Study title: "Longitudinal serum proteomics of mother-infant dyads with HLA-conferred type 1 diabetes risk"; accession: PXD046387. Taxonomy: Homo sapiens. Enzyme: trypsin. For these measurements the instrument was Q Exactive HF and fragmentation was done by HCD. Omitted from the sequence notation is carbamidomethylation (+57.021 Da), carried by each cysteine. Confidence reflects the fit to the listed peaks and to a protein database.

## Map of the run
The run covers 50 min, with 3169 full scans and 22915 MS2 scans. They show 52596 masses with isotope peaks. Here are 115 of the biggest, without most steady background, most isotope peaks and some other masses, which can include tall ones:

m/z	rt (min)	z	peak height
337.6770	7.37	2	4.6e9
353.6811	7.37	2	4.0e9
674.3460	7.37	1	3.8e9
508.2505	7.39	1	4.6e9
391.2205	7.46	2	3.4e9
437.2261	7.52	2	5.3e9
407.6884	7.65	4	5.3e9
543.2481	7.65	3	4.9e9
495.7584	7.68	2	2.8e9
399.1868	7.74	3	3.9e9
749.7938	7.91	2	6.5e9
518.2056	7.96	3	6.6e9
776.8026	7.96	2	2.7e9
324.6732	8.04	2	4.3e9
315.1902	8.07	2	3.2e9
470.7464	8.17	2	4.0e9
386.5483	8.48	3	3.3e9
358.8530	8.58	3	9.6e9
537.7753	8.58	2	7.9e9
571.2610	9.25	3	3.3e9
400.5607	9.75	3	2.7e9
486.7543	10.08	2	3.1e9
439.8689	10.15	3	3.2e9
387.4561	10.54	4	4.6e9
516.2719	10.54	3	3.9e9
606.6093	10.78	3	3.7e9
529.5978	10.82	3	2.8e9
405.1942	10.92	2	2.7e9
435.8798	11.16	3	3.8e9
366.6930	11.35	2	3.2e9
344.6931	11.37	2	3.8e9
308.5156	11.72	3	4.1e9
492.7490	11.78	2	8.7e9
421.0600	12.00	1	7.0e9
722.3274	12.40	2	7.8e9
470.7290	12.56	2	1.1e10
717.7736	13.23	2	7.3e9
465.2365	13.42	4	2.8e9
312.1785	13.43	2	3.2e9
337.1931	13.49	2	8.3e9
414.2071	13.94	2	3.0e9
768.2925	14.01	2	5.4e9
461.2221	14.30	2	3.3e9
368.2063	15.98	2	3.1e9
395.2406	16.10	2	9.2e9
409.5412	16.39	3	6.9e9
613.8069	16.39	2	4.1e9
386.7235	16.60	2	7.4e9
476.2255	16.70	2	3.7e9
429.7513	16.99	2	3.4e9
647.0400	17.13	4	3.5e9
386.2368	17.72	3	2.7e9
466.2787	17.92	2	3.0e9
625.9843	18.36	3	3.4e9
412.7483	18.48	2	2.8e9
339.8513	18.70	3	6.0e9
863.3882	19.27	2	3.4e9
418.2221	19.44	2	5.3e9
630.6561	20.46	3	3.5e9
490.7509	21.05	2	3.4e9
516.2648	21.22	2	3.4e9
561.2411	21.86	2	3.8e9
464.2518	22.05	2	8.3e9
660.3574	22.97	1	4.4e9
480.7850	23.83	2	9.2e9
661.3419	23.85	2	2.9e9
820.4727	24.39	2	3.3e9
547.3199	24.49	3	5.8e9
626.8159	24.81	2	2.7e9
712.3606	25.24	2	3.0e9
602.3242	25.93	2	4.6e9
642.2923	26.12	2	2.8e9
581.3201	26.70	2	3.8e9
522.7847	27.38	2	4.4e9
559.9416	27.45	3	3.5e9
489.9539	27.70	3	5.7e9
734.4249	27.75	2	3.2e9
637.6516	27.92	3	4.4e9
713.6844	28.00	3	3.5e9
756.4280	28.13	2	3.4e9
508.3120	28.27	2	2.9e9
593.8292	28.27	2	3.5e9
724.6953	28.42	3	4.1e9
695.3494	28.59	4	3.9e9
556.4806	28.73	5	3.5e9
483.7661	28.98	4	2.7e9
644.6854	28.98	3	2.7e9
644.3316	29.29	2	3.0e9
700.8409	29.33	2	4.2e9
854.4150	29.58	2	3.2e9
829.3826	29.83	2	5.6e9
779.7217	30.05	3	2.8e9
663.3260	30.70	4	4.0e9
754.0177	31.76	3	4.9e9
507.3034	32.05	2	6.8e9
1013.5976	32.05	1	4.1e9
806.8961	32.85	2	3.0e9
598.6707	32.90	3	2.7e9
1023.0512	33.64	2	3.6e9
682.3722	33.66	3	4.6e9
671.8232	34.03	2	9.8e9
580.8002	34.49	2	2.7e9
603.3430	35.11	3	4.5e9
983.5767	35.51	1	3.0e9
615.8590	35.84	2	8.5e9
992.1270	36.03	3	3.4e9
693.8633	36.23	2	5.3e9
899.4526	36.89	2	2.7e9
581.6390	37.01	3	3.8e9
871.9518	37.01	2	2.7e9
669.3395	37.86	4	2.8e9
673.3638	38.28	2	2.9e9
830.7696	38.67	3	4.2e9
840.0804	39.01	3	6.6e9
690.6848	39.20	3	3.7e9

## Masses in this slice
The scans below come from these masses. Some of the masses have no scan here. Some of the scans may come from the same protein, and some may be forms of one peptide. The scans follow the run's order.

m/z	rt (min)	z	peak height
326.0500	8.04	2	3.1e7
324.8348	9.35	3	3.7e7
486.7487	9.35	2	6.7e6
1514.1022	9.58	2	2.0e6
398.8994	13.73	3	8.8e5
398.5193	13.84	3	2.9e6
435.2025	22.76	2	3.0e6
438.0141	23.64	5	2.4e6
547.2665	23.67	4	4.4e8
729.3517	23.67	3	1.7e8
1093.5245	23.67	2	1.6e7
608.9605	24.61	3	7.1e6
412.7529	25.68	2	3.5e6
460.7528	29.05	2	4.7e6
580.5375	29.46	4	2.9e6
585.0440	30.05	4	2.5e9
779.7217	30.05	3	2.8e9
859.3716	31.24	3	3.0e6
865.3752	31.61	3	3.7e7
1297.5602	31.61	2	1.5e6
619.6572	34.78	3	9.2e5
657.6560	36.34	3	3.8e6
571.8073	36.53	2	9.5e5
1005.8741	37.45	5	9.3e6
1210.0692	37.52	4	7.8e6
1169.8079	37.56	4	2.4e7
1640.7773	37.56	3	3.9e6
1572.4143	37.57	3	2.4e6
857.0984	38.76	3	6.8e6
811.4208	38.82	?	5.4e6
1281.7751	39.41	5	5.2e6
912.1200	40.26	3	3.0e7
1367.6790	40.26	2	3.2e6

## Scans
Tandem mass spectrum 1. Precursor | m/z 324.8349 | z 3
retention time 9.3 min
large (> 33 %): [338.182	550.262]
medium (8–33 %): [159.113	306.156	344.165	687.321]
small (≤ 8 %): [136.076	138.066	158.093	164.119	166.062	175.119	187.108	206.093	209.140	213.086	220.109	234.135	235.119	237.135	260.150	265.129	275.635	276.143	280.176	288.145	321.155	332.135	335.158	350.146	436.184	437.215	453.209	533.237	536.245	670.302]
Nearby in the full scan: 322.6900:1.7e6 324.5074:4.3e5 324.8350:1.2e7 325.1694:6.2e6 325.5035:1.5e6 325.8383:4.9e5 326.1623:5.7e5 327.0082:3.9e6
Annotated peaks:
m/z 175.12: y1 +R
m/z 338.18: y2 +Y
m/z 453.21: y3 +D
m/z 550.26: y4 +P
m/z 275.64: y4^2
m/z 687.32: y5 +H
m/z 344.17: y5^2
m/z 437.22: y7^2 +SV
m/z 187.11: b2 +VS
m/z 158.09: y1-NH3
m/z 321.16: y2-NH3
m/z 436.18: y3-NH3
m/z 533.24: y4-NH3
m/z 335.16: y5-H2O^2
m/z 159.11: a2
m/z 209.14: internal-VH-CO
m/z 213.09: internal-PD
m/z 235.12: internal-HP
m/z 237.14: internal-VH
m/z 350.15: internal-HPD
m/z 136.08: Imm-Y
Call: VSVHPDYR
Posterior probability: 99%
Source protein: Complement C1r subcomponent (C1R, P00736)

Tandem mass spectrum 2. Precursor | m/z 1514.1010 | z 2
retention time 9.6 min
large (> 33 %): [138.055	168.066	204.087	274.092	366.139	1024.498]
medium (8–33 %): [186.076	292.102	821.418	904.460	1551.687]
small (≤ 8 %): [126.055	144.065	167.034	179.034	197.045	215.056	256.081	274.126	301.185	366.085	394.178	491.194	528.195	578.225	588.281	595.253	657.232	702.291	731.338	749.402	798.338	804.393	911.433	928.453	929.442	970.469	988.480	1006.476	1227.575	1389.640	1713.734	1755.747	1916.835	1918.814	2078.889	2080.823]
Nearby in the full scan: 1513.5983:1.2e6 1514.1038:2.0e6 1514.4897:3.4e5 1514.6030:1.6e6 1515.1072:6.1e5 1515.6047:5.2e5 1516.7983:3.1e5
Annotated peaks:
m/z 394.18: y3 +CSK
m/z 595.25: y5 +SN
m/z 588.28: b5
m/z 491.19: y4-NH3
m/z 578.23: y5-NH3
m/z 138.06: HexNAc fragment
m/z 144.07: HexNAc fragment
m/z 168.07: HexNAc-2H2O
m/z 186.08: HexNAc-H2O
m/z 204.09: HexNAc
m/z 274.09: NeuAc-H2O
m/z 292.10: NeuAc
m/z 366.14: HexHexNAc
m/z 528.20: Hex2HexNAc
m/z 657.23: HexHexNAcNeuAc
m/z 821.42: Y0
m/z 1024.50: Y1
m/z 1227.58: Y2
m/z 1389.64: Y3
m/z 1551.69: Y4
m/z 1713.73: Y5
Call: LISN[+2204.7724]CSK as its M+1 isotope
Posterior probability: 90%
Source protein: Complement factor I (CFI, P05156) (or a close relative)

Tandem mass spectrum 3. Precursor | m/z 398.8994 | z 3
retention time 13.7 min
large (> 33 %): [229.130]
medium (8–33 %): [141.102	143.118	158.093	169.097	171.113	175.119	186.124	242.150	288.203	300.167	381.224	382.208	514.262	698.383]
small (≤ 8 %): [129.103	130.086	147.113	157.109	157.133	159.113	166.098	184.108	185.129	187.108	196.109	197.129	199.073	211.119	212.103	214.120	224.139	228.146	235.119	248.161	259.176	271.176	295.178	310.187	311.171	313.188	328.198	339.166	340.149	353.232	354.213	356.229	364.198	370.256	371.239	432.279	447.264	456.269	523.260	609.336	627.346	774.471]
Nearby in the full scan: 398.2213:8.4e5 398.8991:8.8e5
Annotated peaks:
m/z 147.11: y1 +K
m/z 248.16: y2 +T
m/z 432.28: y4 +AL
m/z 774.47: y8
m/z 456.27: y9^2 +H
m/z 187.11: b2 +VS
m/z 382.21: b8^2
m/z 129.10: y1-H2O
m/z 130.09: y1-NH3
m/z 447.26: y9-H2O^2
m/z 169.10: b2-H2O
m/z 159.11: a2
Call: VSPHSGVVALTK
Posterior probability: 75%
Source protein: Isoform C of Fibulin-1 (FBLN1, P23142-4), if the peptide is right

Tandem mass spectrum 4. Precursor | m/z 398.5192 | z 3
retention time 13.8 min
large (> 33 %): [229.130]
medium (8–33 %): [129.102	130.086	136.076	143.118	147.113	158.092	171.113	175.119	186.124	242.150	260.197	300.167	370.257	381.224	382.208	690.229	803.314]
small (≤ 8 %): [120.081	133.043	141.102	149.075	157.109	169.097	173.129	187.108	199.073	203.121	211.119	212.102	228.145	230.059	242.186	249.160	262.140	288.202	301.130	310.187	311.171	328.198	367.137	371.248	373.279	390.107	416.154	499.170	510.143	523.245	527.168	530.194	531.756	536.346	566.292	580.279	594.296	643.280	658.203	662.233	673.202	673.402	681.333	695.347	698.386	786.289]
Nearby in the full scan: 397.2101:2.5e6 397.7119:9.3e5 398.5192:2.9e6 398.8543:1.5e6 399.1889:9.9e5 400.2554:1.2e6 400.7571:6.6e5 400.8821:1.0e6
Annotated peaks:
m/z 147.11: y1 +K
m/z 260.20: y2 +L
m/z 373.28: y3 +I
m/z 536.35: y4 +Y
m/z 673.40: y5 +H
m/z 531.76: y8^2 +CND
m/z 658.20: b5
m/z 129.10: y1-H2O
m/z 130.09: y1-NH3
m/z 242.19: y2-H2O
m/z 523.25: y8-NH3^2
m/z 133.04: Imm-C(cam)
m/z 136.08: Imm-Y
Call: MCNDHYILK
Posterior probability: 99%
Source protein: C4b-binding protein beta chain (C4BPB, P20851)

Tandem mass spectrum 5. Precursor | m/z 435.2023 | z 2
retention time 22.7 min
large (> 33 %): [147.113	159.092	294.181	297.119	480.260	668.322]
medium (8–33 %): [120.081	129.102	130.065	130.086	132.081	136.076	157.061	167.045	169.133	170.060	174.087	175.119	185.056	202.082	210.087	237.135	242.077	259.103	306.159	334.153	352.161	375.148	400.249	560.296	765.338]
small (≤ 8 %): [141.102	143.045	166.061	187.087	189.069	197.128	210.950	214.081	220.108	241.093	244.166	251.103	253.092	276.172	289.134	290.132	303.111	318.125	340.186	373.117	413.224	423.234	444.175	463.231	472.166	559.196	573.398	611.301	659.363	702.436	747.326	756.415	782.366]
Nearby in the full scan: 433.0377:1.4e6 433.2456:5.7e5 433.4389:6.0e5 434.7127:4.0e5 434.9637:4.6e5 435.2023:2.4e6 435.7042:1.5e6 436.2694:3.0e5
Annotated peaks:
m/z 147.11: y1 +K
m/z 294.18: y2 +F
m/z 480.26: y3 +W
m/z 611.30: y4 +M
m/z 668.32: y5 +G
m/z 782.37: y6 +N
m/z 202.08: b2 +SN
m/z 259.10: b3 +G
m/z 129.10: y1-H2O
m/z 130.09: y1-NH3
m/z 276.17: y2-H2O
m/z 463.23: y3-NH3
m/z 765.34: y6-NH3
m/z 185.06: b2-NH3
m/z 241.09: b3-H2O
m/z 242.08: b3-NH3
m/z 373.12: b4-NH3
m/z 559.20: b5-NH3
m/z 174.09: a2
m/z 189.07: internal-GM
m/z 290.13: internal-MW-CO
m/z 303.11: internal-NGM
m/z 306.16: internal-WF-CO
m/z 318.13: internal-MW
m/z 334.15: internal-WF
m/z 375.15: internal-GMW
m/z 120.08: Imm-F
m/z 159.09: Imm-W
Call: SNGMWFK
Posterior probability: 99%
Source protein: Complement factor H-related protein 4 (CFHR4, Q92496)
Probably co-isolated: VHDVNDNWPVFTHR [z=4] - y1 175.12, b2 237.14, b3 352.16, y3 413.22, y4 560.30, y5 659.36, y6 756.42

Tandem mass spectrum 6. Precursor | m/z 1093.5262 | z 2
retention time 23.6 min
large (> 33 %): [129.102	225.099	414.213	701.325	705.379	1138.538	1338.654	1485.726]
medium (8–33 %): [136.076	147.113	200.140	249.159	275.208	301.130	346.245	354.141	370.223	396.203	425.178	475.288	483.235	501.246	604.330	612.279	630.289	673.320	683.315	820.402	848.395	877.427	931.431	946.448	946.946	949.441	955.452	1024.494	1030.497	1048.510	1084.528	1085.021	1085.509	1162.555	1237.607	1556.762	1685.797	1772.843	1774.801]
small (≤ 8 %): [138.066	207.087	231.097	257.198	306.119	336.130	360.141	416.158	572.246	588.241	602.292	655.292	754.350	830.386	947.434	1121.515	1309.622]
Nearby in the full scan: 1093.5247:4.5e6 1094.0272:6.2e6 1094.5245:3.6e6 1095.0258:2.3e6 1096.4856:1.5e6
Annotated peaks:
m/z 147.11: y1 +K
m/z 275.21: y2 +K
m/z 346.25: y3 +A
m/z 475.29: y4 +E
m/z 604.33: y5 +E
m/z 705.38: y6 +T
m/z 820.40: y7 +D
m/z 877.43: y8 +G
m/z 1024.49: y9 +F
m/z 1138.54: y10 +N
m/z 1237.61: y11 +V
m/z 1338.65: y12 +T
m/z 1485.73: y13 +F
m/z 1556.76: y14 +A
m/z 1685.80: y15 +E
m/z 1772.84: y16 +S
m/z 955.45: y17^2 +H
m/z 414.21: b3 +LYH
m/z 501.25: b4 +S
m/z 630.29: b5 +E
m/z 701.33: b6 +A
m/z 848.40: b7 +F
m/z 949.44: b8 +T
m/z 1048.51: b9 +V
m/z 1162.56: b10 +N
m/z 1309.62: b11 +F
m/z 129.10: y1-H2O
m/z 257.20: y2-H2O
m/z 1121.52: y10-NH3
m/z 946.45: y17-H2O^2
m/z 946.95: y17-NH3^2
m/z 396.20: b3-H2O
m/z 483.24: b4-H2O
m/z 612.28: b5-H2O
m/z 683.32: b6-H2O
m/z 830.39: b7-H2O
m/z 931.43: b8-H2O
m/z 1030.50: b9-H2O
m/z 249.16: a2
m/z 602.29: a5
m/z 1084.53: prec-H2O^2
m/z 1085.02: prec-NH3^2
m/z 200.14: internal-AK
m/z 207.09: internal-HS-H2O
m/z 225.10: internal-HS
m/z 231.10: internal-TE
m/z 301.13: internal-YH
m/z 336.13: internal-HSE-H2O
m/z 354.14: internal-HSE
m/z 360.14: internal-TEE
m/z 425.18: internal-HSEA
m/z 136.08: Imm-Y
Call: LYHSEAFTVNFGDTEEAKK
Posterior probability: 99%
Source protein: Alpha-1-antitrypsin (SERPINA1, P01009)

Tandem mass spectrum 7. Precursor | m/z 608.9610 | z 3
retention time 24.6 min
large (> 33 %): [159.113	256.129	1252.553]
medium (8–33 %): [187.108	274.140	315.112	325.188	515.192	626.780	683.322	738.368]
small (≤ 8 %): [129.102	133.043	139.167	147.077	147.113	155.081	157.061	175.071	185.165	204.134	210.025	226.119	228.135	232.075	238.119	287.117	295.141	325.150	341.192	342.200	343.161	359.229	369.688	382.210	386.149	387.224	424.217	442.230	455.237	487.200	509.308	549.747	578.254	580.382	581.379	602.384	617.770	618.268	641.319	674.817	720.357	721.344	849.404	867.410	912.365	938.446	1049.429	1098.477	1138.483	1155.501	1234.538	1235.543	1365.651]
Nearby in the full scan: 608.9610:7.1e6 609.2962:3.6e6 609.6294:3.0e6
Annotated peaks:
m/z 147.11: y1 +K
m/z 204.13: y2 +G
m/z 341.19: y3 +H
m/z 455.24: y4 +N
m/z 641.32: y5 +W
m/z 738.37: y6 +P
m/z 369.69: y6^2
m/z 867.41: y7 +E
m/z 938.45: y8 +A
m/z 1098.48: y9 +C
m/z 549.75: y9^2
m/z 1155.50: y10 +G
m/z 578.25: y10^2
m/z 1252.55: y11 +P
m/z 626.78: y11^2
m/z 683.32: y12^2 +L
m/z 187.11: b2 +SV
m/z 274.14: b3 +S
m/z 129.10: y1-H2O
m/z 721.34: y6-NH3
m/z 849.40: y7-H2O
m/z 1138.48: y10-NH3
m/z 1234.54: y11-H2O
m/z 617.77: y11-H2O^2
m/z 618.27: y11-NH3^2
m/z 256.13: b3-H2O
m/z 343.16: b4-H2O
m/z 442.23: b5-H2O
m/z 159.11: a2
m/z 147.08: internal-SS-CO
m/z 155.08: internal-PG
m/z 157.06: internal-SS-H2O
m/z 175.07: internal-SS
m/z 232.08: internal-CA
m/z 315.11: internal-PGC
m/z 386.15: internal-PGCA
m/z 387.22: internal-SSVL
m/z 515.19: internal-PGCAE
m/z 133.04: Imm-C(cam)
Call: SVSSVLPGCAEPWNHGK
Posterior probability: 99%
Source protein: Immunoglobulin heavy constant alpha 1 (IGHA1, P01876)

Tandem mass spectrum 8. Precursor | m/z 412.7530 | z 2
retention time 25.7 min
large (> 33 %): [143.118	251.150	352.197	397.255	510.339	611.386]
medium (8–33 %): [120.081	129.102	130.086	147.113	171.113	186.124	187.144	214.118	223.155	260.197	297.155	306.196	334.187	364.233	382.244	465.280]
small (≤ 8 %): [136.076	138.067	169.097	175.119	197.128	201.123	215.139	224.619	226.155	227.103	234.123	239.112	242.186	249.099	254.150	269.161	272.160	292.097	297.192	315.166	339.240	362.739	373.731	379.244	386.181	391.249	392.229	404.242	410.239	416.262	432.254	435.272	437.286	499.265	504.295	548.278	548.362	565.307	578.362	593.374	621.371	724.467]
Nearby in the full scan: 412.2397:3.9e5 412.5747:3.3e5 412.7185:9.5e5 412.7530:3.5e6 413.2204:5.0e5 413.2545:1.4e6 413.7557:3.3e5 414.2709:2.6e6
Annotated peaks:
m/z 147.11: y1 +K
m/z 260.20: y2 +L
m/z 397.26: y3 +H
m/z 510.34: y4 +L
m/z 611.39: y5 +T
m/z 306.20: y5^2
m/z 724.47: y6 +L
m/z 362.74: y6^2
m/z 214.12: b2 +[+43.0058]-GL
m/z 315.17: b3 +T
m/z 565.31: b5 +LH
m/z 129.10: y1-H2O
m/z 130.09: y1-NH3
m/z 242.19: y2-H2O
m/z 379.24: y3-H2O
m/z 593.37: y5-H2O
m/z 297.19: y5-H2O^2
m/z 297.16: b3-H2O
m/z 410.24: b4-H2O
m/z 186.12: a2
m/z 404.24: prec-NH3^2
m/z 187.14: internal-LT-CO
m/z 197.13: internal-LT-H2O
m/z 215.14: internal-LT
m/z 223.16: internal-LH-CO
m/z 251.15: internal-LH
m/z 334.19: internal-TLH-H2O
m/z 352.20: internal-TLH
m/z 364.23: internal-LHL
m/z 465.28: internal-LTLH
Call: [+43.0058]-GLTLHLK
Posterior probability: 85%
Source protein: Complement C1r subcomponent (C1R, P00736)

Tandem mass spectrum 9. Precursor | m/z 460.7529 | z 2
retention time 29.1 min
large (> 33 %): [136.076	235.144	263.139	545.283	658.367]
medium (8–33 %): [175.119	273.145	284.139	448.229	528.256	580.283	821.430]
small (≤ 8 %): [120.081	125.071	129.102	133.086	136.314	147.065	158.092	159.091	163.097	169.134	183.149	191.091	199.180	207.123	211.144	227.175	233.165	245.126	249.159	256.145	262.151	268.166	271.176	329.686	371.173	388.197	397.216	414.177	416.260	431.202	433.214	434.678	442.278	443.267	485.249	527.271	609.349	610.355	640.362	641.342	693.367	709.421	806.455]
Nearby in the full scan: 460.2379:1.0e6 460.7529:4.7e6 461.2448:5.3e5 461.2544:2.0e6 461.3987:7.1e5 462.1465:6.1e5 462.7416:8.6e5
Annotated peaks:
m/z 175.12: y1 +R
m/z 262.15: y2 +S
m/z 448.23: y3 +W
m/z 545.28: y4 +P
m/z 273.15: y4^2
m/z 658.37: y5 +L
m/z 329.69: y5^2
m/z 821.43: y6 +Y
m/z 263.14: b2 +VY
m/z 158.09: y1-NH3
m/z 431.20: y3-NH3
m/z 527.27: y4-H2O
m/z 528.26: y4-NH3
m/z 640.36: y5-H2O
m/z 245.13: b2-H2O
m/z 641.34: b5-H2O
m/z 235.14: a2
m/z 183.15: internal-LP-CO
m/z 211.14: internal-LP
m/z 256.15: internal-PW-CO
m/z 284.14: internal-PW
m/z 371.17: internal-PWS
m/z 136.08: Imm-Y
m/z 159.09: Imm-W
Call: VYLPWSR
Posterior probability: 99%
Source protein: Complement factor H-related protein 4 (CFHR4, Q92496)

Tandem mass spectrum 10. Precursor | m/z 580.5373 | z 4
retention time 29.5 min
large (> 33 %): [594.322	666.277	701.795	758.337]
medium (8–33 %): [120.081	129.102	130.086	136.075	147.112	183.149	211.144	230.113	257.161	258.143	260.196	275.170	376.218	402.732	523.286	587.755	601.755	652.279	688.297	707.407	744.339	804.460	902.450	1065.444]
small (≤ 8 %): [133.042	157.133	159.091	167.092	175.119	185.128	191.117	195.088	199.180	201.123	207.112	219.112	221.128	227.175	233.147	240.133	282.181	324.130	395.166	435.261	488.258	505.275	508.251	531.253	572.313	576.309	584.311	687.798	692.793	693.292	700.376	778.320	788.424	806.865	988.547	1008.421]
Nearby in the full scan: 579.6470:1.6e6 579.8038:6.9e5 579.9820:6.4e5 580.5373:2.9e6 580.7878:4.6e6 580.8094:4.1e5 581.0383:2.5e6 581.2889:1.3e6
Annotated peaks:
m/z 147.11: y1 +K
m/z 275.17: y2 +Q
m/z 376.22: y3 +T
m/z 523.29: y4 +F
m/z 594.32: y5 +A
m/z 707.41: y6 +L
m/z 804.46: y7 +P
m/z 402.73: y7^2
m/z 531.25: b5
m/z 778.32: b7 +SC
m/z 1008.42: b9 +MV
m/z 1065.44: b10 +G
m/z 601.76: b11^2 +H
m/z 666.28: b12^2 +E
m/z 701.80: b13^2 +A
m/z 758.34: b14^2 +L
m/z 806.87: b15^2 +P
m/z 129.10: y1-H2O
m/z 130.09: y1-NH3
m/z 257.16: y2-H2O
m/z 258.14: y2-NH3
m/z 505.28: y4-H2O
m/z 576.31: y5-H2O
m/z 692.79: b13-H2O^2
m/z 157.13: internal-AL-CO
m/z 167.09: internal-GH-CO
m/z 183.15: internal-LP-CO
m/z 185.13: internal-AL
m/z 191.12: internal-AF-CO
m/z 195.09: internal-GH
m/z 211.14: internal-LP
m/z 219.11: internal-AF
m/z 230.11: internal-TQ
m/z 282.18: internal-ALP
m/z 324.13: internal-GHE
m/z 395.17: internal-GHEA
m/z 120.08: Imm-F
m/z 133.04: Imm-C(cam)
m/z 693.29: b13-H2O^2 M+1
Call: KGD[-18.0106]TFSCMVGHEALPLAFTQK
Posterior probability: 45%
Other possibilities: KGDT[-18.0106]FSCMVGHEALPLAFTQK (confidence 30%); KGDTFS[-18.0106]CMVGHEALPLAFTQK (confidence 10%)
Too few site-determining ions to place the modification firmly.
Source protein: Immunoglobulin heavy constant alpha 1 (IGHA1, P01876)

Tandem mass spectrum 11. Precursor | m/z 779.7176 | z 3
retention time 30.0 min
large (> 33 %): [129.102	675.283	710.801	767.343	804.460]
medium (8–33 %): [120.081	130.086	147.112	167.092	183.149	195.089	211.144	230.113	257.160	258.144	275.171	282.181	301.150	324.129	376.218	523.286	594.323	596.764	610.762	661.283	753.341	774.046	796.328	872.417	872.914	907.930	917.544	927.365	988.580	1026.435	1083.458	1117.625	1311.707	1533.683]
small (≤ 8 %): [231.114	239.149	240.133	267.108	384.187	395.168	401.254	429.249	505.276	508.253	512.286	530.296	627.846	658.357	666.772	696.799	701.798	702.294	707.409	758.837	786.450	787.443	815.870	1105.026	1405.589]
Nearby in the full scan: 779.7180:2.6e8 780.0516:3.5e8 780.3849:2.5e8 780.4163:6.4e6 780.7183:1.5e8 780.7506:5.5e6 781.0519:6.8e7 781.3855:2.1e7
Annotated peaks:
m/z 147.11: y1 +K
m/z 275.17: y2 +Q
m/z 376.22: y3 +T
m/z 523.29: y4 +F
m/z 594.32: y5 +A
m/z 707.41: y6 +L
m/z 804.46: y7 +P
m/z 917.54: y8 +L
m/z 988.58: y9 +A
m/z 1117.63: y10 +E
m/z 627.85: y11^2 +H
m/z 1311.71: y12 +G
m/z 1105.03: y20^2
m/z 301.15: b3 +KGD
m/z 796.33: b7
m/z 927.37: b8 +M
m/z 1026.44: b9 +V
m/z 1083.46: b10 +G
m/z 610.76: b11^2 +H
m/z 675.28: b12^2 +E
m/z 710.80: b13^2 +A
m/z 1533.68: b14 +L
m/z 767.34: b14^2
m/z 815.87: b15^2 +P
m/z 872.42: b16^2 +L
m/z 907.93: b17^2 +A
m/z 129.10: y1-H2O
m/z 130.09: y1-NH3
m/z 257.16: y2-H2O
m/z 258.14: y2-NH3
m/z 505.28: y4-H2O
m/z 786.45: y7-H2O
m/z 384.19: b4-H2O
m/z 666.77: b12-NH3^2
m/z 701.80: b13-H2O^2
m/z 702.29: b13-NH3^2
m/z 758.84: b14-NH3^2
m/z 774.05: prec-NH3^3
m/z 167.09: internal-GH-CO
m/z 183.15: internal-LP-CO
m/z 195.09: internal-GH
m/z 211.14: internal-LP
m/z 230.11: internal-TQ
m/z 231.11: internal-MV
m/z 267.11: internal-HE
m/z 282.18: internal-ALP
m/z 324.13: internal-GHE
m/z 395.17: internal-GHEA
m/z 429.25: internal-PLAF
m/z 530.30: internal-PLAFT
m/z 658.36: internal-PLAFTQ
m/z 120.08: Imm-F
m/z 872.91: b16^2 M+1
Call: KGDTFSCMVGHEALPLAFTQK
Posterior probability: 99%
Source protein: Immunoglobulin heavy constant alpha 1 (IGHA1, P01876)

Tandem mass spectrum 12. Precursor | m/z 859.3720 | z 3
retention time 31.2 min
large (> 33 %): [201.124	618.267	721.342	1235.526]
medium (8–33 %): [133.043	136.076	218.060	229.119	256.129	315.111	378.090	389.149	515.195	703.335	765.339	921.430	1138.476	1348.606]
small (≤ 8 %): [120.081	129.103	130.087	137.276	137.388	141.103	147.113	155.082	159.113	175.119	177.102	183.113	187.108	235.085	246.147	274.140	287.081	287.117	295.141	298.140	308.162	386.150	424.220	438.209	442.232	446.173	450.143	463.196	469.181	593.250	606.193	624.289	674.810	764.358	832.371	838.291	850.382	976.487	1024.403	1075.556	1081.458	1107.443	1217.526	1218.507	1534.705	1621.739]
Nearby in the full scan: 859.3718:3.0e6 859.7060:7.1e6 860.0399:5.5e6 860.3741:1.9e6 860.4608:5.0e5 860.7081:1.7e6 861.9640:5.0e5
Annotated peaks:
m/z 147.11: y1 +K
m/z 438.21: y4 +N[-17.0265]HG
m/z 624.29: y5 +W
m/z 721.34: y6 +P
m/z 850.38: y7 +E
m/z 921.43: y8 +A
m/z 1081.46: y9 +C
m/z 1138.48: y10 +G
m/z 1235.53: y11 +P
m/z 618.27: y11^2
m/z 1348.61: y12 +L
m/z 674.81: y12^2
m/z 1534.71: y14 +SV
m/z 1621.74: y15 +S
m/z 229.12: b2 +DL
m/z 389.15: b3 +C
m/z 446.17: b4 +G
m/z 606.19: b5 +C
m/z 129.10: y1-H2O
m/z 130.09: y1-NH3
m/z 187.11: y2-NH3
m/z 832.37: y7-H2O
m/z 1217.53: y11-H2O
m/z 1218.51: y11-NH3
m/z 838.29: b7-H2O
m/z 201.12: a2
m/z 155.08: internal-PG
m/z 218.06: internal-CG
m/z 256.13: internal-SVS-H2O
m/z 274.14: internal-SVS
m/z 298.14: internal-AEP
m/z 315.11: internal-PGC
m/z 378.09: internal-CGC
m/z 386.15: internal-PGCA
m/z 515.20: internal-PGCAE
m/z 133.04: Imm-C(cam)
m/z 136.08: Imm-Y
Call: DLCGCYSVSSVLPGCAEPWN[-17.0265]HGK
Posterior probability: 60%
Source protein: Immunoglobulin heavy constant alpha 1 (IGHA1, P01876), if the peptide is right

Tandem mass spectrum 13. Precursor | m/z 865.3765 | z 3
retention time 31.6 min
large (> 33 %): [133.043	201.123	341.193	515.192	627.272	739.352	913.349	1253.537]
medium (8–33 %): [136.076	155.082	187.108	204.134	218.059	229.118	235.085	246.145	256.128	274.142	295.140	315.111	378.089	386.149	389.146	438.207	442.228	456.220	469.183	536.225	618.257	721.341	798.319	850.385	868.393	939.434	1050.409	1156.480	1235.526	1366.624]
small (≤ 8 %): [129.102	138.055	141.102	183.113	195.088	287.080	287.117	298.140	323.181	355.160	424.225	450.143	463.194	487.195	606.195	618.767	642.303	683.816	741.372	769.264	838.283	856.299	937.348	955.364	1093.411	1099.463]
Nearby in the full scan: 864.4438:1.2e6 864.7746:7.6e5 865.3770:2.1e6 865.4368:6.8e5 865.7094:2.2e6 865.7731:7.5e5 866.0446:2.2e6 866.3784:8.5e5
Annotated peaks:
m/z 204.13: y2 +GK
m/z 341.19: y3 +H
m/z 456.22: y4 +N[+0.9840]
m/z 642.30: y5 +W
m/z 739.35: y6 +P
m/z 868.39: y7 +E
m/z 939.43: y8 +A
m/z 1099.46: y9 +C
m/z 1156.48: y10 +G
m/z 1253.54: y11 +P
m/z 627.27: y11^2
m/z 1366.62: y12 +L
m/z 683.82: y12^2
m/z 229.12: b2 +DL
m/z 389.15: b3 +C
m/z 606.20: b5 +GC
m/z 769.26: b6 +Y
m/z 856.30: b7 +S
m/z 955.36: b8 +V
m/z 129.10: y1-H2O
m/z 187.11: y2-NH3
m/z 323.18: y3-H2O
m/z 438.21: y4-H2O
m/z 850.39: y7-H2O
m/z 1235.53: y11-H2O
m/z 838.28: b7-H2O
m/z 937.35: b8-H2O
m/z 201.12: a2
m/z 155.08: internal-PG
m/z 195.09: internal-HG
m/z 218.06: internal-CG
m/z 256.13: internal-SVS-H2O
m/z 274.14: internal-SVS
m/z 298.14: internal-AEP
m/z 315.11: internal-PGC
m/z 378.09: internal-CGC
m/z 386.15: internal-PGCA
m/z 515.19: internal-PGCAE
m/z 536.23: internal-PWN[+0.9840]H
m/z 133.04: Imm-C(cam)
m/z 136.08: Imm-Y
Call: DLCGCYSVSSVLPGCAEPWN[+0.9840]HGK
Posterior probability: 99%
Source protein: Immunoglobulin heavy constant alpha 1 (IGHA1, P01876)

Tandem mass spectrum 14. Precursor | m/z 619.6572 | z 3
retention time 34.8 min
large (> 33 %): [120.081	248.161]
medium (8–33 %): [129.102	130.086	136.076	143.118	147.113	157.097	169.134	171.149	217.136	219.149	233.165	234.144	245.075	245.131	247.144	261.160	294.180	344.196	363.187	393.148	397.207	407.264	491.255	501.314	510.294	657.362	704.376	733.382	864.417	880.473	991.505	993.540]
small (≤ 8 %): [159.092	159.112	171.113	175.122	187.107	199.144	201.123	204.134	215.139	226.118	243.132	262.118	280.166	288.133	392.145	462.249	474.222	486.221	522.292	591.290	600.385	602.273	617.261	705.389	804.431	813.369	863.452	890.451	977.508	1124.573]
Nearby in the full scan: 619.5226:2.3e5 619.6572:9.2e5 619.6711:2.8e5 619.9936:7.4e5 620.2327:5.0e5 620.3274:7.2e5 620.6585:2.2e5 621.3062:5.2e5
Annotated peaks:
m/z 147.11: y1 +K
m/z 248.16: y2 +T
m/z 363.19: y3 +N[+0.9840]
m/z 491.26: y4 +Q
m/z 733.38: y6 +IE
m/z 864.42: y7 +M
m/z 977.51: y8 +L
m/z 1124.57: y9 +F
m/z 262.12: b2 +FN
m/z 880.47: b7
m/z 993.54: b8 +L
m/z 129.10: y1-H2O
m/z 130.09: y1-NH3
m/z 474.22: y4-NH3
m/z 602.27: y5-H2O
m/z 863.45: b7-NH3
m/z 344.20: internal-PFV
m/z 486.22: internal-IEQN[+0.9840]
m/z 120.08: Imm-F
Call: FNKPFVFLMIEQN[+0.9840]TK
Posterior probability: 98%
Source protein: Alpha-1-antitrypsin (SERPINA1, P01009)

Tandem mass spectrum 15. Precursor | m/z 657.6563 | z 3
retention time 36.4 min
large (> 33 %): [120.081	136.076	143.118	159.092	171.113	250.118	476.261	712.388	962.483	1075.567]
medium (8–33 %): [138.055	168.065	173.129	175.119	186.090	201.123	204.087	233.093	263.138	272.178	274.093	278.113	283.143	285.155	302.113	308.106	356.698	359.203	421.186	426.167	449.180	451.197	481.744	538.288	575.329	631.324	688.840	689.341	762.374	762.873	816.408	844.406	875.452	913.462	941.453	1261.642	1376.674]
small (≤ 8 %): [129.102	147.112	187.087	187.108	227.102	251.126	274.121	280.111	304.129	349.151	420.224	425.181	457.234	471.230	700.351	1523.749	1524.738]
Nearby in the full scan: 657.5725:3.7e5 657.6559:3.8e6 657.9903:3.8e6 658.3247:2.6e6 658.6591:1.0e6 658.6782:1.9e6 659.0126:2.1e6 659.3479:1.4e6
Annotated peaks:
m/z 263.14: y2 +PF
m/z 476.26: y4 +GR
m/z 575.33: y5 +V
m/z 712.39: y6 +H
m/z 356.70: y6^2
m/z 875.45: y7 +Y
m/z 962.48: y8 +S
m/z 481.74: y8^2
m/z 1075.57: y9 +I
m/z 538.29: y9^2
m/z 1261.64: y10 +W
m/z 631.32: y10^2
m/z 1376.67: y11 +D
m/z 688.84: y11^2
m/z 1523.75: y12 +F
m/z 762.37: y12^2
m/z 171.11: b2 +VA
m/z 285.16: b3 +N
m/z 143.12: a2
m/z 173.13: internal-IS-CO
m/z 201.12: internal-IS
m/z 250.12: internal-NY-CO
m/z 274.12: internal-DW-CO
m/z 278.11: internal-NY
m/z 302.11: internal-DW
m/z 349.15: internal-ANY
m/z 425.18: internal-NYF
m/z 426.17: internal-YFD
m/z 449.18: internal-FDW
m/z 120.08: Imm-F
m/z 136.08: Imm-Y
m/z 159.09: Imm-W
m/z 689.34: y11^2 M+1
m/z 762.87: y12^2 M+1
Call: VANYFDWISYHVGRPF
Posterior probability: 99%
Source protein: Complement factor I (CFI, P05156)

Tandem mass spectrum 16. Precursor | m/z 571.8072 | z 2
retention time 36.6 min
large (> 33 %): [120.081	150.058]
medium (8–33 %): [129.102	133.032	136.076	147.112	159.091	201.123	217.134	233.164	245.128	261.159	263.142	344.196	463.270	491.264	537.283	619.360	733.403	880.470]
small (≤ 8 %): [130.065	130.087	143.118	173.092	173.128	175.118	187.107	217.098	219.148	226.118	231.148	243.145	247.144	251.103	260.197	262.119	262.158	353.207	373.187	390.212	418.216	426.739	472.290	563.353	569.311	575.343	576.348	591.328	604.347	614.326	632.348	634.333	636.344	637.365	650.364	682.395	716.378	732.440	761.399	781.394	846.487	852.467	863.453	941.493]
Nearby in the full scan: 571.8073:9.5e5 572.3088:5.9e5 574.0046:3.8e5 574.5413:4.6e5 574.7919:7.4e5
Annotated peaks:
m/z 150.06: y1 +M
m/z 263.14: y2 +L
m/z 262.12: b2 +FN
m/z 390.21: b3 +K
m/z 634.33: b5 +PF
m/z 733.40: b6 +V
m/z 880.47: b7 +F
m/z 373.19: b3-NH3
m/z 716.38: b6-NH3
m/z 344.20: internal-PFV
m/z 472.29: internal-KPFV
m/z 491.26: internal-PFVF
m/z 604.35: internal-PFVFL
m/z 120.08: Imm-F
Call: FNKPFVFLM
Posterior probability: 99%
Source protein: Alpha-1-antitrypsin (SERPINA1, P01009)

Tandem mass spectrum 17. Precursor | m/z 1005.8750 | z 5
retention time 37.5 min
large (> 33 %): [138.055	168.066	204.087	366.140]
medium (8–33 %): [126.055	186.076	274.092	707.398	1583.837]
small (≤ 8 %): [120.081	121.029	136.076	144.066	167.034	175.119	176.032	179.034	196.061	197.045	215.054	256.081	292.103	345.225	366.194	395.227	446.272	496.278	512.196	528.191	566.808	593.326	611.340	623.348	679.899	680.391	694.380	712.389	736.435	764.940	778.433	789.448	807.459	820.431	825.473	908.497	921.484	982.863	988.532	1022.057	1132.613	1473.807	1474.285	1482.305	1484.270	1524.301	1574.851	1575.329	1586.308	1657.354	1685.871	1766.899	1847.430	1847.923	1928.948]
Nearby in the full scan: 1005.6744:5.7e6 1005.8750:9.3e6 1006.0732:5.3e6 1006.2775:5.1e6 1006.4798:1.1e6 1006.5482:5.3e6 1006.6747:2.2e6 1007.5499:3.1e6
Annotated peaks:
m/z 175.12: y1 +R
m/z 345.23: y3 +GL
m/z 446.27: y4 +T
m/z 820.43: y7 +CTL
m/z 921.48: y8 +T
m/z 1132.61: b10
m/z 566.81: b10^2
m/z 623.35: b11^2 +L
m/z 679.90: b12^2 +L
m/z 736.44: b13^2 +L
m/z 764.94: b14^2 +G
m/z 908.50: b17^2 +SEA
m/z 1022.06: b19^2 +NL
m/z 138.06: HexNAc fragment
m/z 144.07: HexNAc fragment
m/z 168.07: HexNAc-2H2O
m/z 186.08: HexNAc-H2O
m/z 204.09: HexNAc
m/z 274.09: NeuAc-H2O
m/z 292.10: NeuAc
m/z 366.14: HexHexNAc
m/z 512.20: HexHexNAcFuc
m/z 528.19: Hex2HexNAc
m/z 988.53: Y0^3
m/z 1482.31: Y0^2
m/z 1583.84: Y1^2
m/z 1847.43: Y4^2
m/z 1847.92: Y4^2 M+1
Call: LSLHRPALEDLLLGSEAN[+2059.7349]LTCTLTGLR as its M+2 isotope
Posterior probability: 90%
Source protein: Immunoglobulin heavy constant alpha 1 (IGHA1, P01876) (or a close relative)

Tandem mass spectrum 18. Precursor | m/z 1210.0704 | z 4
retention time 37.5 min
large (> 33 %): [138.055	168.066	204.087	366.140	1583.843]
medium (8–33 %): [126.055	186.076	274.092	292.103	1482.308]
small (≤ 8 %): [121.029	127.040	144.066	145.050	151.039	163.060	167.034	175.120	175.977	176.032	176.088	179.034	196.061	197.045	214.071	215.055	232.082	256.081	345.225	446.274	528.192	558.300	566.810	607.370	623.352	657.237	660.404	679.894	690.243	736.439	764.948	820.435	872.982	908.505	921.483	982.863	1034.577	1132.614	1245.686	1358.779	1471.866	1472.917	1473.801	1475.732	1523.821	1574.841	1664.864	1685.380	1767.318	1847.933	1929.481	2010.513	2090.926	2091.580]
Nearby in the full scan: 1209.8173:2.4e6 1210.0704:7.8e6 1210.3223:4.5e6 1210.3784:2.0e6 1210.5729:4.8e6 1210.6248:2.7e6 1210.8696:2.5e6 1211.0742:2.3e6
Annotated peaks:
m/z 175.12: y1 +R
m/z 345.23: y3 +GL
m/z 446.27: y4 +T
m/z 660.40: y6 +TL
m/z 820.44: y7 +C
m/z 921.48: y8 +T
m/z 1034.58: y9 +L
m/z 607.37: b5
m/z 1132.61: b10
m/z 566.81: b10^2
m/z 1245.69: b11 +L
m/z 623.35: b11^2
m/z 1358.78: b12 +L
m/z 679.89: b12^2
m/z 1471.87: b13 +L
m/z 736.44: b13^2
m/z 764.95: b14^2 +G
m/z 872.98: b16^2 +SE
m/z 908.51: b17^2 +A
m/z 1475.73: y14-NH3
m/z 558.30: b10-NH3^2
m/z 138.06: HexNAc fragment
m/z 144.07: HexNAc fragment
m/z 168.07: HexNAc-2H2O
m/z 186.08: HexNAc-H2O
m/z 204.09: HexNAc
m/z 274.09: NeuAc-H2O
m/z 292.10: NeuAc
m/z 366.14: HexHexNAc
m/z 528.19: Hex2HexNAc
m/z 657.24: HexHexNAcNeuAc
m/z 1482.31: Y0^2
m/z 1583.84: Y1^2
m/z 1685.38: Y2^2
Call: LSLHRPALEDLLLGSEAN[+1872.6505]LTCTLTGLR as its M+1 isotope
Posterior probability: 90%
Source protein: Immunoglobulin heavy constant alpha 1 (IGHA1, P01876) (or a close relative)

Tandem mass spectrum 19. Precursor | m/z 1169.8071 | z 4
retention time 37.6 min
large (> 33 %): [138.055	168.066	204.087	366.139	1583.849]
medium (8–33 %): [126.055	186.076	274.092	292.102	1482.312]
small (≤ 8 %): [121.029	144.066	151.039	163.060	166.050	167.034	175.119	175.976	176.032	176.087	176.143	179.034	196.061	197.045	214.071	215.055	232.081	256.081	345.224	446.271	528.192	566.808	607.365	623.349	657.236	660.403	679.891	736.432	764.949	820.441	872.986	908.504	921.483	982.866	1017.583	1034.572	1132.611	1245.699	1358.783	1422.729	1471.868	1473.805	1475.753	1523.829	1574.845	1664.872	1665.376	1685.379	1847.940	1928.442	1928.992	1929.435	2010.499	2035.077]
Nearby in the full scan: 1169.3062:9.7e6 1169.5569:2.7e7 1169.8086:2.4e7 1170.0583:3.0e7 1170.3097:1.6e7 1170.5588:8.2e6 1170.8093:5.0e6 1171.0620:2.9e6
Annotated peaks:
m/z 175.12: y1 +R
m/z 345.22: y3 +GL
m/z 446.27: y4 +T
m/z 660.40: y6 +TL
m/z 820.44: y7 +C
m/z 921.48: y8 +T
m/z 1034.57: y9 +L
m/z 607.37: b5
m/z 1017.58: b9
m/z 1132.61: b10 +D
m/z 566.81: b10^2
m/z 1245.70: b11 +L
m/z 623.35: b11^2
m/z 1358.78: b12 +L
m/z 679.89: b12^2
m/z 1471.87: b13 +L
m/z 736.43: b13^2
m/z 764.95: b14^2 +G
m/z 872.99: b16^2 +SE
m/z 908.50: b17^2 +A
m/z 1928.99: y18-H2O
m/z 138.06: HexNAc fragment
m/z 144.07: HexNAc fragment
m/z 168.07: HexNAc-2H2O
m/z 186.08: HexNAc-H2O
m/z 204.09: HexNAc
m/z 274.09: NeuAc-H2O
m/z 292.10: NeuAc
m/z 366.14: HexHexNAc
m/z 528.19: Hex2HexNAc
m/z 657.24: HexHexNAcNeuAc
m/z 1482.31: Y0^2
m/z 1583.85: Y1^2
m/z 1685.38: Y2^2
m/z 1928.44: Y5^2
Call: LSLHRPALEDLLLGSEAN[+1710.5977]LTCTLTGLR as its M+2 isotope
Posterior probability: 90%
Source protein: Immunoglobulin heavy constant alpha 1 (IGHA1, P01876) (or a close relative)

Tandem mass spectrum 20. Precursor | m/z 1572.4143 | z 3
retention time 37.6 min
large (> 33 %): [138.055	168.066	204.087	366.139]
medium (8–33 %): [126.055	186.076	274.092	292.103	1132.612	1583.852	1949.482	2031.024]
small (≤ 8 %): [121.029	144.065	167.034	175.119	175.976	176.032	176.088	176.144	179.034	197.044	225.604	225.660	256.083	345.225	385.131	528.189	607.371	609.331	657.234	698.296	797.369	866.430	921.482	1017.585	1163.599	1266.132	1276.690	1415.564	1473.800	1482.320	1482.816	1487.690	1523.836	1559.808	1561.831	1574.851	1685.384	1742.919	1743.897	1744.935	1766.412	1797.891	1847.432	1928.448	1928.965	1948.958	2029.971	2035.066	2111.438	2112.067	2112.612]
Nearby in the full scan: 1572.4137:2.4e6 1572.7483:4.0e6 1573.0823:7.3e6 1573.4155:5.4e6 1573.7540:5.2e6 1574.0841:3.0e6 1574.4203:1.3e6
Annotated peaks:
m/z 175.12: y1 +R
m/z 345.23: y3 +GL
m/z 921.48: y8
m/z 607.37: b5
m/z 1017.59: b9
m/z 1132.61: b10 +D
m/z 138.06: HexNAc fragment
m/z 144.07: HexNAc fragment
m/z 168.07: HexNAc-2H2O
m/z 186.08: HexNAc-H2O
m/z 204.09: HexNAc
m/z 274.09: NeuAc-H2O
m/z 292.10: NeuAc
m/z 366.14: HexHexNAc
m/z 528.19: Hex2HexNAc
m/z 657.23: HexHexNAcNeuAc
m/z 1583.85: Y1^2
m/z 1685.38: Y2^2
m/z 1766.41: Y3^2
m/z 1847.43: Y4^2
m/z 1928.45: Y5^2
m/z 1928.97: Y5^2 M+1
Call: LSLHRPALEDLLLGSEAN[+1751.6242]LTCTLTGLR
Posterior probability: 90%
Source protein: Immunoglobulin heavy constant alpha 1 (IGHA1, P01876) (or a close relative)

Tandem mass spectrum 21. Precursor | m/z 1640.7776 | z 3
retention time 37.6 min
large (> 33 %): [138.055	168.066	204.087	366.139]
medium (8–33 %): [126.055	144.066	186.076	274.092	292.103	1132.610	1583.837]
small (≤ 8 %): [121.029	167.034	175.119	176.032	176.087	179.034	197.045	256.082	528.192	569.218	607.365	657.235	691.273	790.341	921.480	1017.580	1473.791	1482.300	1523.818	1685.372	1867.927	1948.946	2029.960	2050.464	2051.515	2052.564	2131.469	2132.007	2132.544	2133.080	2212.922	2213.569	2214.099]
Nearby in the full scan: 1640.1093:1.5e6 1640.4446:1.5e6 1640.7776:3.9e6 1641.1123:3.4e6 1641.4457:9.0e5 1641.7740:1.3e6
Annotated peaks: none made
Call: unassigned

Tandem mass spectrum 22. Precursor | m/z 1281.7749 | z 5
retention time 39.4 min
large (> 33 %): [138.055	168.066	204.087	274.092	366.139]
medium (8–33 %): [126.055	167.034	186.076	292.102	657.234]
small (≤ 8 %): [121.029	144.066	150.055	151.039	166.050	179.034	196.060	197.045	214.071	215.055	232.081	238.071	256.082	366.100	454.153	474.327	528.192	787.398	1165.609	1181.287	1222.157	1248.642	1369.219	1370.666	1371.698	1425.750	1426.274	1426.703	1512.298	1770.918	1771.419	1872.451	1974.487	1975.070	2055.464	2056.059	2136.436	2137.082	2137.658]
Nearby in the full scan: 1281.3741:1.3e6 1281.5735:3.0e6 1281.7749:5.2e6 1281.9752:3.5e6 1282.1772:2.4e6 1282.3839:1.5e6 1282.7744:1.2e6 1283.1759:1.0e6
Annotated peaks: none made
Call: no peptide assigned

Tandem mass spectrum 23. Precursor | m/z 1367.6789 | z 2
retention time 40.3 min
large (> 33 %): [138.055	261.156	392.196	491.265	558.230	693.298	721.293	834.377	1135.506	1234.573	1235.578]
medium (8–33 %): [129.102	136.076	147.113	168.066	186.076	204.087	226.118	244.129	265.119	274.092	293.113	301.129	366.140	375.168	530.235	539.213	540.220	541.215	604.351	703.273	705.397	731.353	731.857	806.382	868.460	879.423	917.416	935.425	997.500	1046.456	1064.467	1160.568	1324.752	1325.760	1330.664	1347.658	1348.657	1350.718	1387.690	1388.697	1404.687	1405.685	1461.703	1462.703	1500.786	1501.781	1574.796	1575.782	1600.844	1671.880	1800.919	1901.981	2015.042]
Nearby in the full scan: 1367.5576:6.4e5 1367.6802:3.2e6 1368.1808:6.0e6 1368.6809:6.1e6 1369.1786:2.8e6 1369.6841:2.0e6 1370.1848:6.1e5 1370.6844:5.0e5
Annotated peaks:
m/z 147.11: y1 +K
m/z 261.16: y2 +N
m/z 392.20: y3 +M
m/z 491.27: y4 +V
m/z 604.35: y5 +L
m/z 705.40: y6 +T
m/z 868.46: y7 +Y
m/z 997.50: y8 +E
m/z 1160.57: y9 +Y
m/z 1330.66: y11 +GI
m/z 1387.69: y12 +G
m/z 1500.79: y13 +L
m/z 558.23: b5
m/z 721.29: b6 +Y
m/z 834.38: b7 +I
m/z 935.43: b8 +T
m/z 1064.47: b9 +E
m/z 1135.51: b10 +A
m/z 1234.57: b11 +V
m/z 1347.66: b12 +L
m/z 1404.69: b13 +G
m/z 1461.70: b14 +G
m/z 731.35: b14^2
m/z 1574.80: b15 +I
m/z 129.10: y1-H2O
m/z 244.13: y2-NH3
m/z 375.17: y3-NH3
m/z 540.22: b5-H2O
m/z 917.42: b8-H2O
m/z 1046.46: b9-H2O
m/z 530.24: a5
m/z 693.30: a6
m/z 806.38: a7
m/z 265.12: internal-YT
m/z 293.11: internal-YE
m/z 301.13: internal-HY
m/z 136.08: Imm-Y
m/z 731.86: b14^2 M+1
m/z 1235.58: b11 M+1
m/z 1348.66: b12 M+1
m/z 1388.70: y12 M+1
m/z 1405.69: b13 M+1
m/z 1462.70: b14 M+1
m/z 1501.78: y13 M+1
Call: DFGTHYITEAVLGGIYEYTLVMNK
Posterior probability: 99%
Source protein: Complement component C8 beta chain (C8B, P07358)

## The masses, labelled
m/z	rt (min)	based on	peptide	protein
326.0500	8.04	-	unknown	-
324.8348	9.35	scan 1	VSVHPDYR	C1R
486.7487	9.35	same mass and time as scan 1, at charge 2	VSVHPDYR	C1R
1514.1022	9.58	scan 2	LISN[+2204.7724]CSK as its M+1 isotope	CFI (or a close relative)
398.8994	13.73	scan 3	VSPHSGVVALTK (uncertain)	FBLN1, if the peptide is right
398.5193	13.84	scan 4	MCNDHYILK	C4BPB
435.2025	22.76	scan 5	SNGMWFK	CFHR4
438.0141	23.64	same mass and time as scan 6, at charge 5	LYHSEAFTVNFGDTEEAKK	SERPINA1
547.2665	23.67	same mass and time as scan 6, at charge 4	LYHSEAFTVNFGDTEEAKK	SERPINA1
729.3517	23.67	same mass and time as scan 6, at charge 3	LYHSEAFTVNFGDTEEAKK	SERPINA1
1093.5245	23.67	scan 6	LYHSEAFTVNFGDTEEAKK	SERPINA1
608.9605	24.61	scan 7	SVSSVLPGCAEPWNHGK	IGHA1
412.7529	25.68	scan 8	[+43.0058]-GLTLHLK	C1R
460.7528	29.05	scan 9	VYLPWSR	CFHR4
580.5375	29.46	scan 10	KGD[-18.0106]TFSCMVGHEALPLAFTQK (site uncertain)	IGHA1
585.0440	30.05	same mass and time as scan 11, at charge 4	KGDTFSCMVGHEALPLAFTQK	IGHA1
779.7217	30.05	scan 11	KGDTFSCMVGHEALPLAFTQK	IGHA1
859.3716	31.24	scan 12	DLCGCYSVSSVLPGCAEPWN[-17.0265]HGK (uncertain)	IGHA1, if the peptide is right
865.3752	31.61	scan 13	DLCGCYSVSSVLPGCAEPWN[+0.9840]HGK	IGHA1
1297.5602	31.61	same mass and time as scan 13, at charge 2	DLCGCYSVSSVLPGCAEPWN[+0.9840]HGK	IGHA1
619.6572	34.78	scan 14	FNKPFVFLMIEQN[+0.9840]TK	SERPINA1
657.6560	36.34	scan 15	VANYFDWISYHVGRPF	CFI
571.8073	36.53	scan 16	FNKPFVFLM	SERPINA1
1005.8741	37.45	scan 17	LSLHRPALEDLLLGSEAN[+2059.7349]LTCTLTGLR as its M+2 isotope	IGHA1 (or a close relative)
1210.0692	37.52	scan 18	LSLHRPALEDLLLGSEAN[+1872.6505]LTCTLTGLR as its M+1 isotope	IGHA1 (or a close relative)
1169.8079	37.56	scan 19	LSLHRPALEDLLLGSEAN[+1710.5977]LTCTLTGLR as its M+2 isotope	IGHA1 (or a close relative)
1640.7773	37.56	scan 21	unknown	-
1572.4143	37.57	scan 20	LSLHRPALEDLLLGSEAN[+1751.6242]LTCTLTGLR	IGHA1 (or a close relative)
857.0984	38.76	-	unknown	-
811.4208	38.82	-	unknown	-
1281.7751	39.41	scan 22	unknown	-
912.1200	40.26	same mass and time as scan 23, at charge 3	DFGTHYITEAVLGGIYEYTLVMNK	C8B
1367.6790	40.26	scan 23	DFGTHYITEAVLGGIYEYTLVMNK	C8B

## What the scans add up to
- Scans 1 and 8: 2 peptides of Complement C1r subcomponent (C1R, P00736). These scans cover residues 229-235 and 540-547 of its 705 residues.
- Scans 2 and 15: 2 peptides of Complement factor I (CFI, P05156). These scans cover residues 491-497 and 562-577 of its 583 residues. 1 of the peptides could also come from a close relative.
- Scans 5 and 9: 2 peptides of Complement factor H-related protein 4 (CFHR4, Q92496). These scans cover residues 161-167 and 229-235 of its 578 residues.
- Scans 6, 14 and 16: 3 peptides of Alpha-1-antitrypsin (SERPINA1, P01009). These scans cover residues 161-179 and 390-404 of its 418 residues.
- Scans 7, 10, 11, 13, 17, 18, 19 and 20: 4 peptides of Immunoglobulin heavy constant alpha 1 (IGHA1, P01876). These scans cover residues 127-153, 178-200 and 307-327 of its 398 residues. 1 of the peptides could also come from a close relative. Scan 12 may belong here too.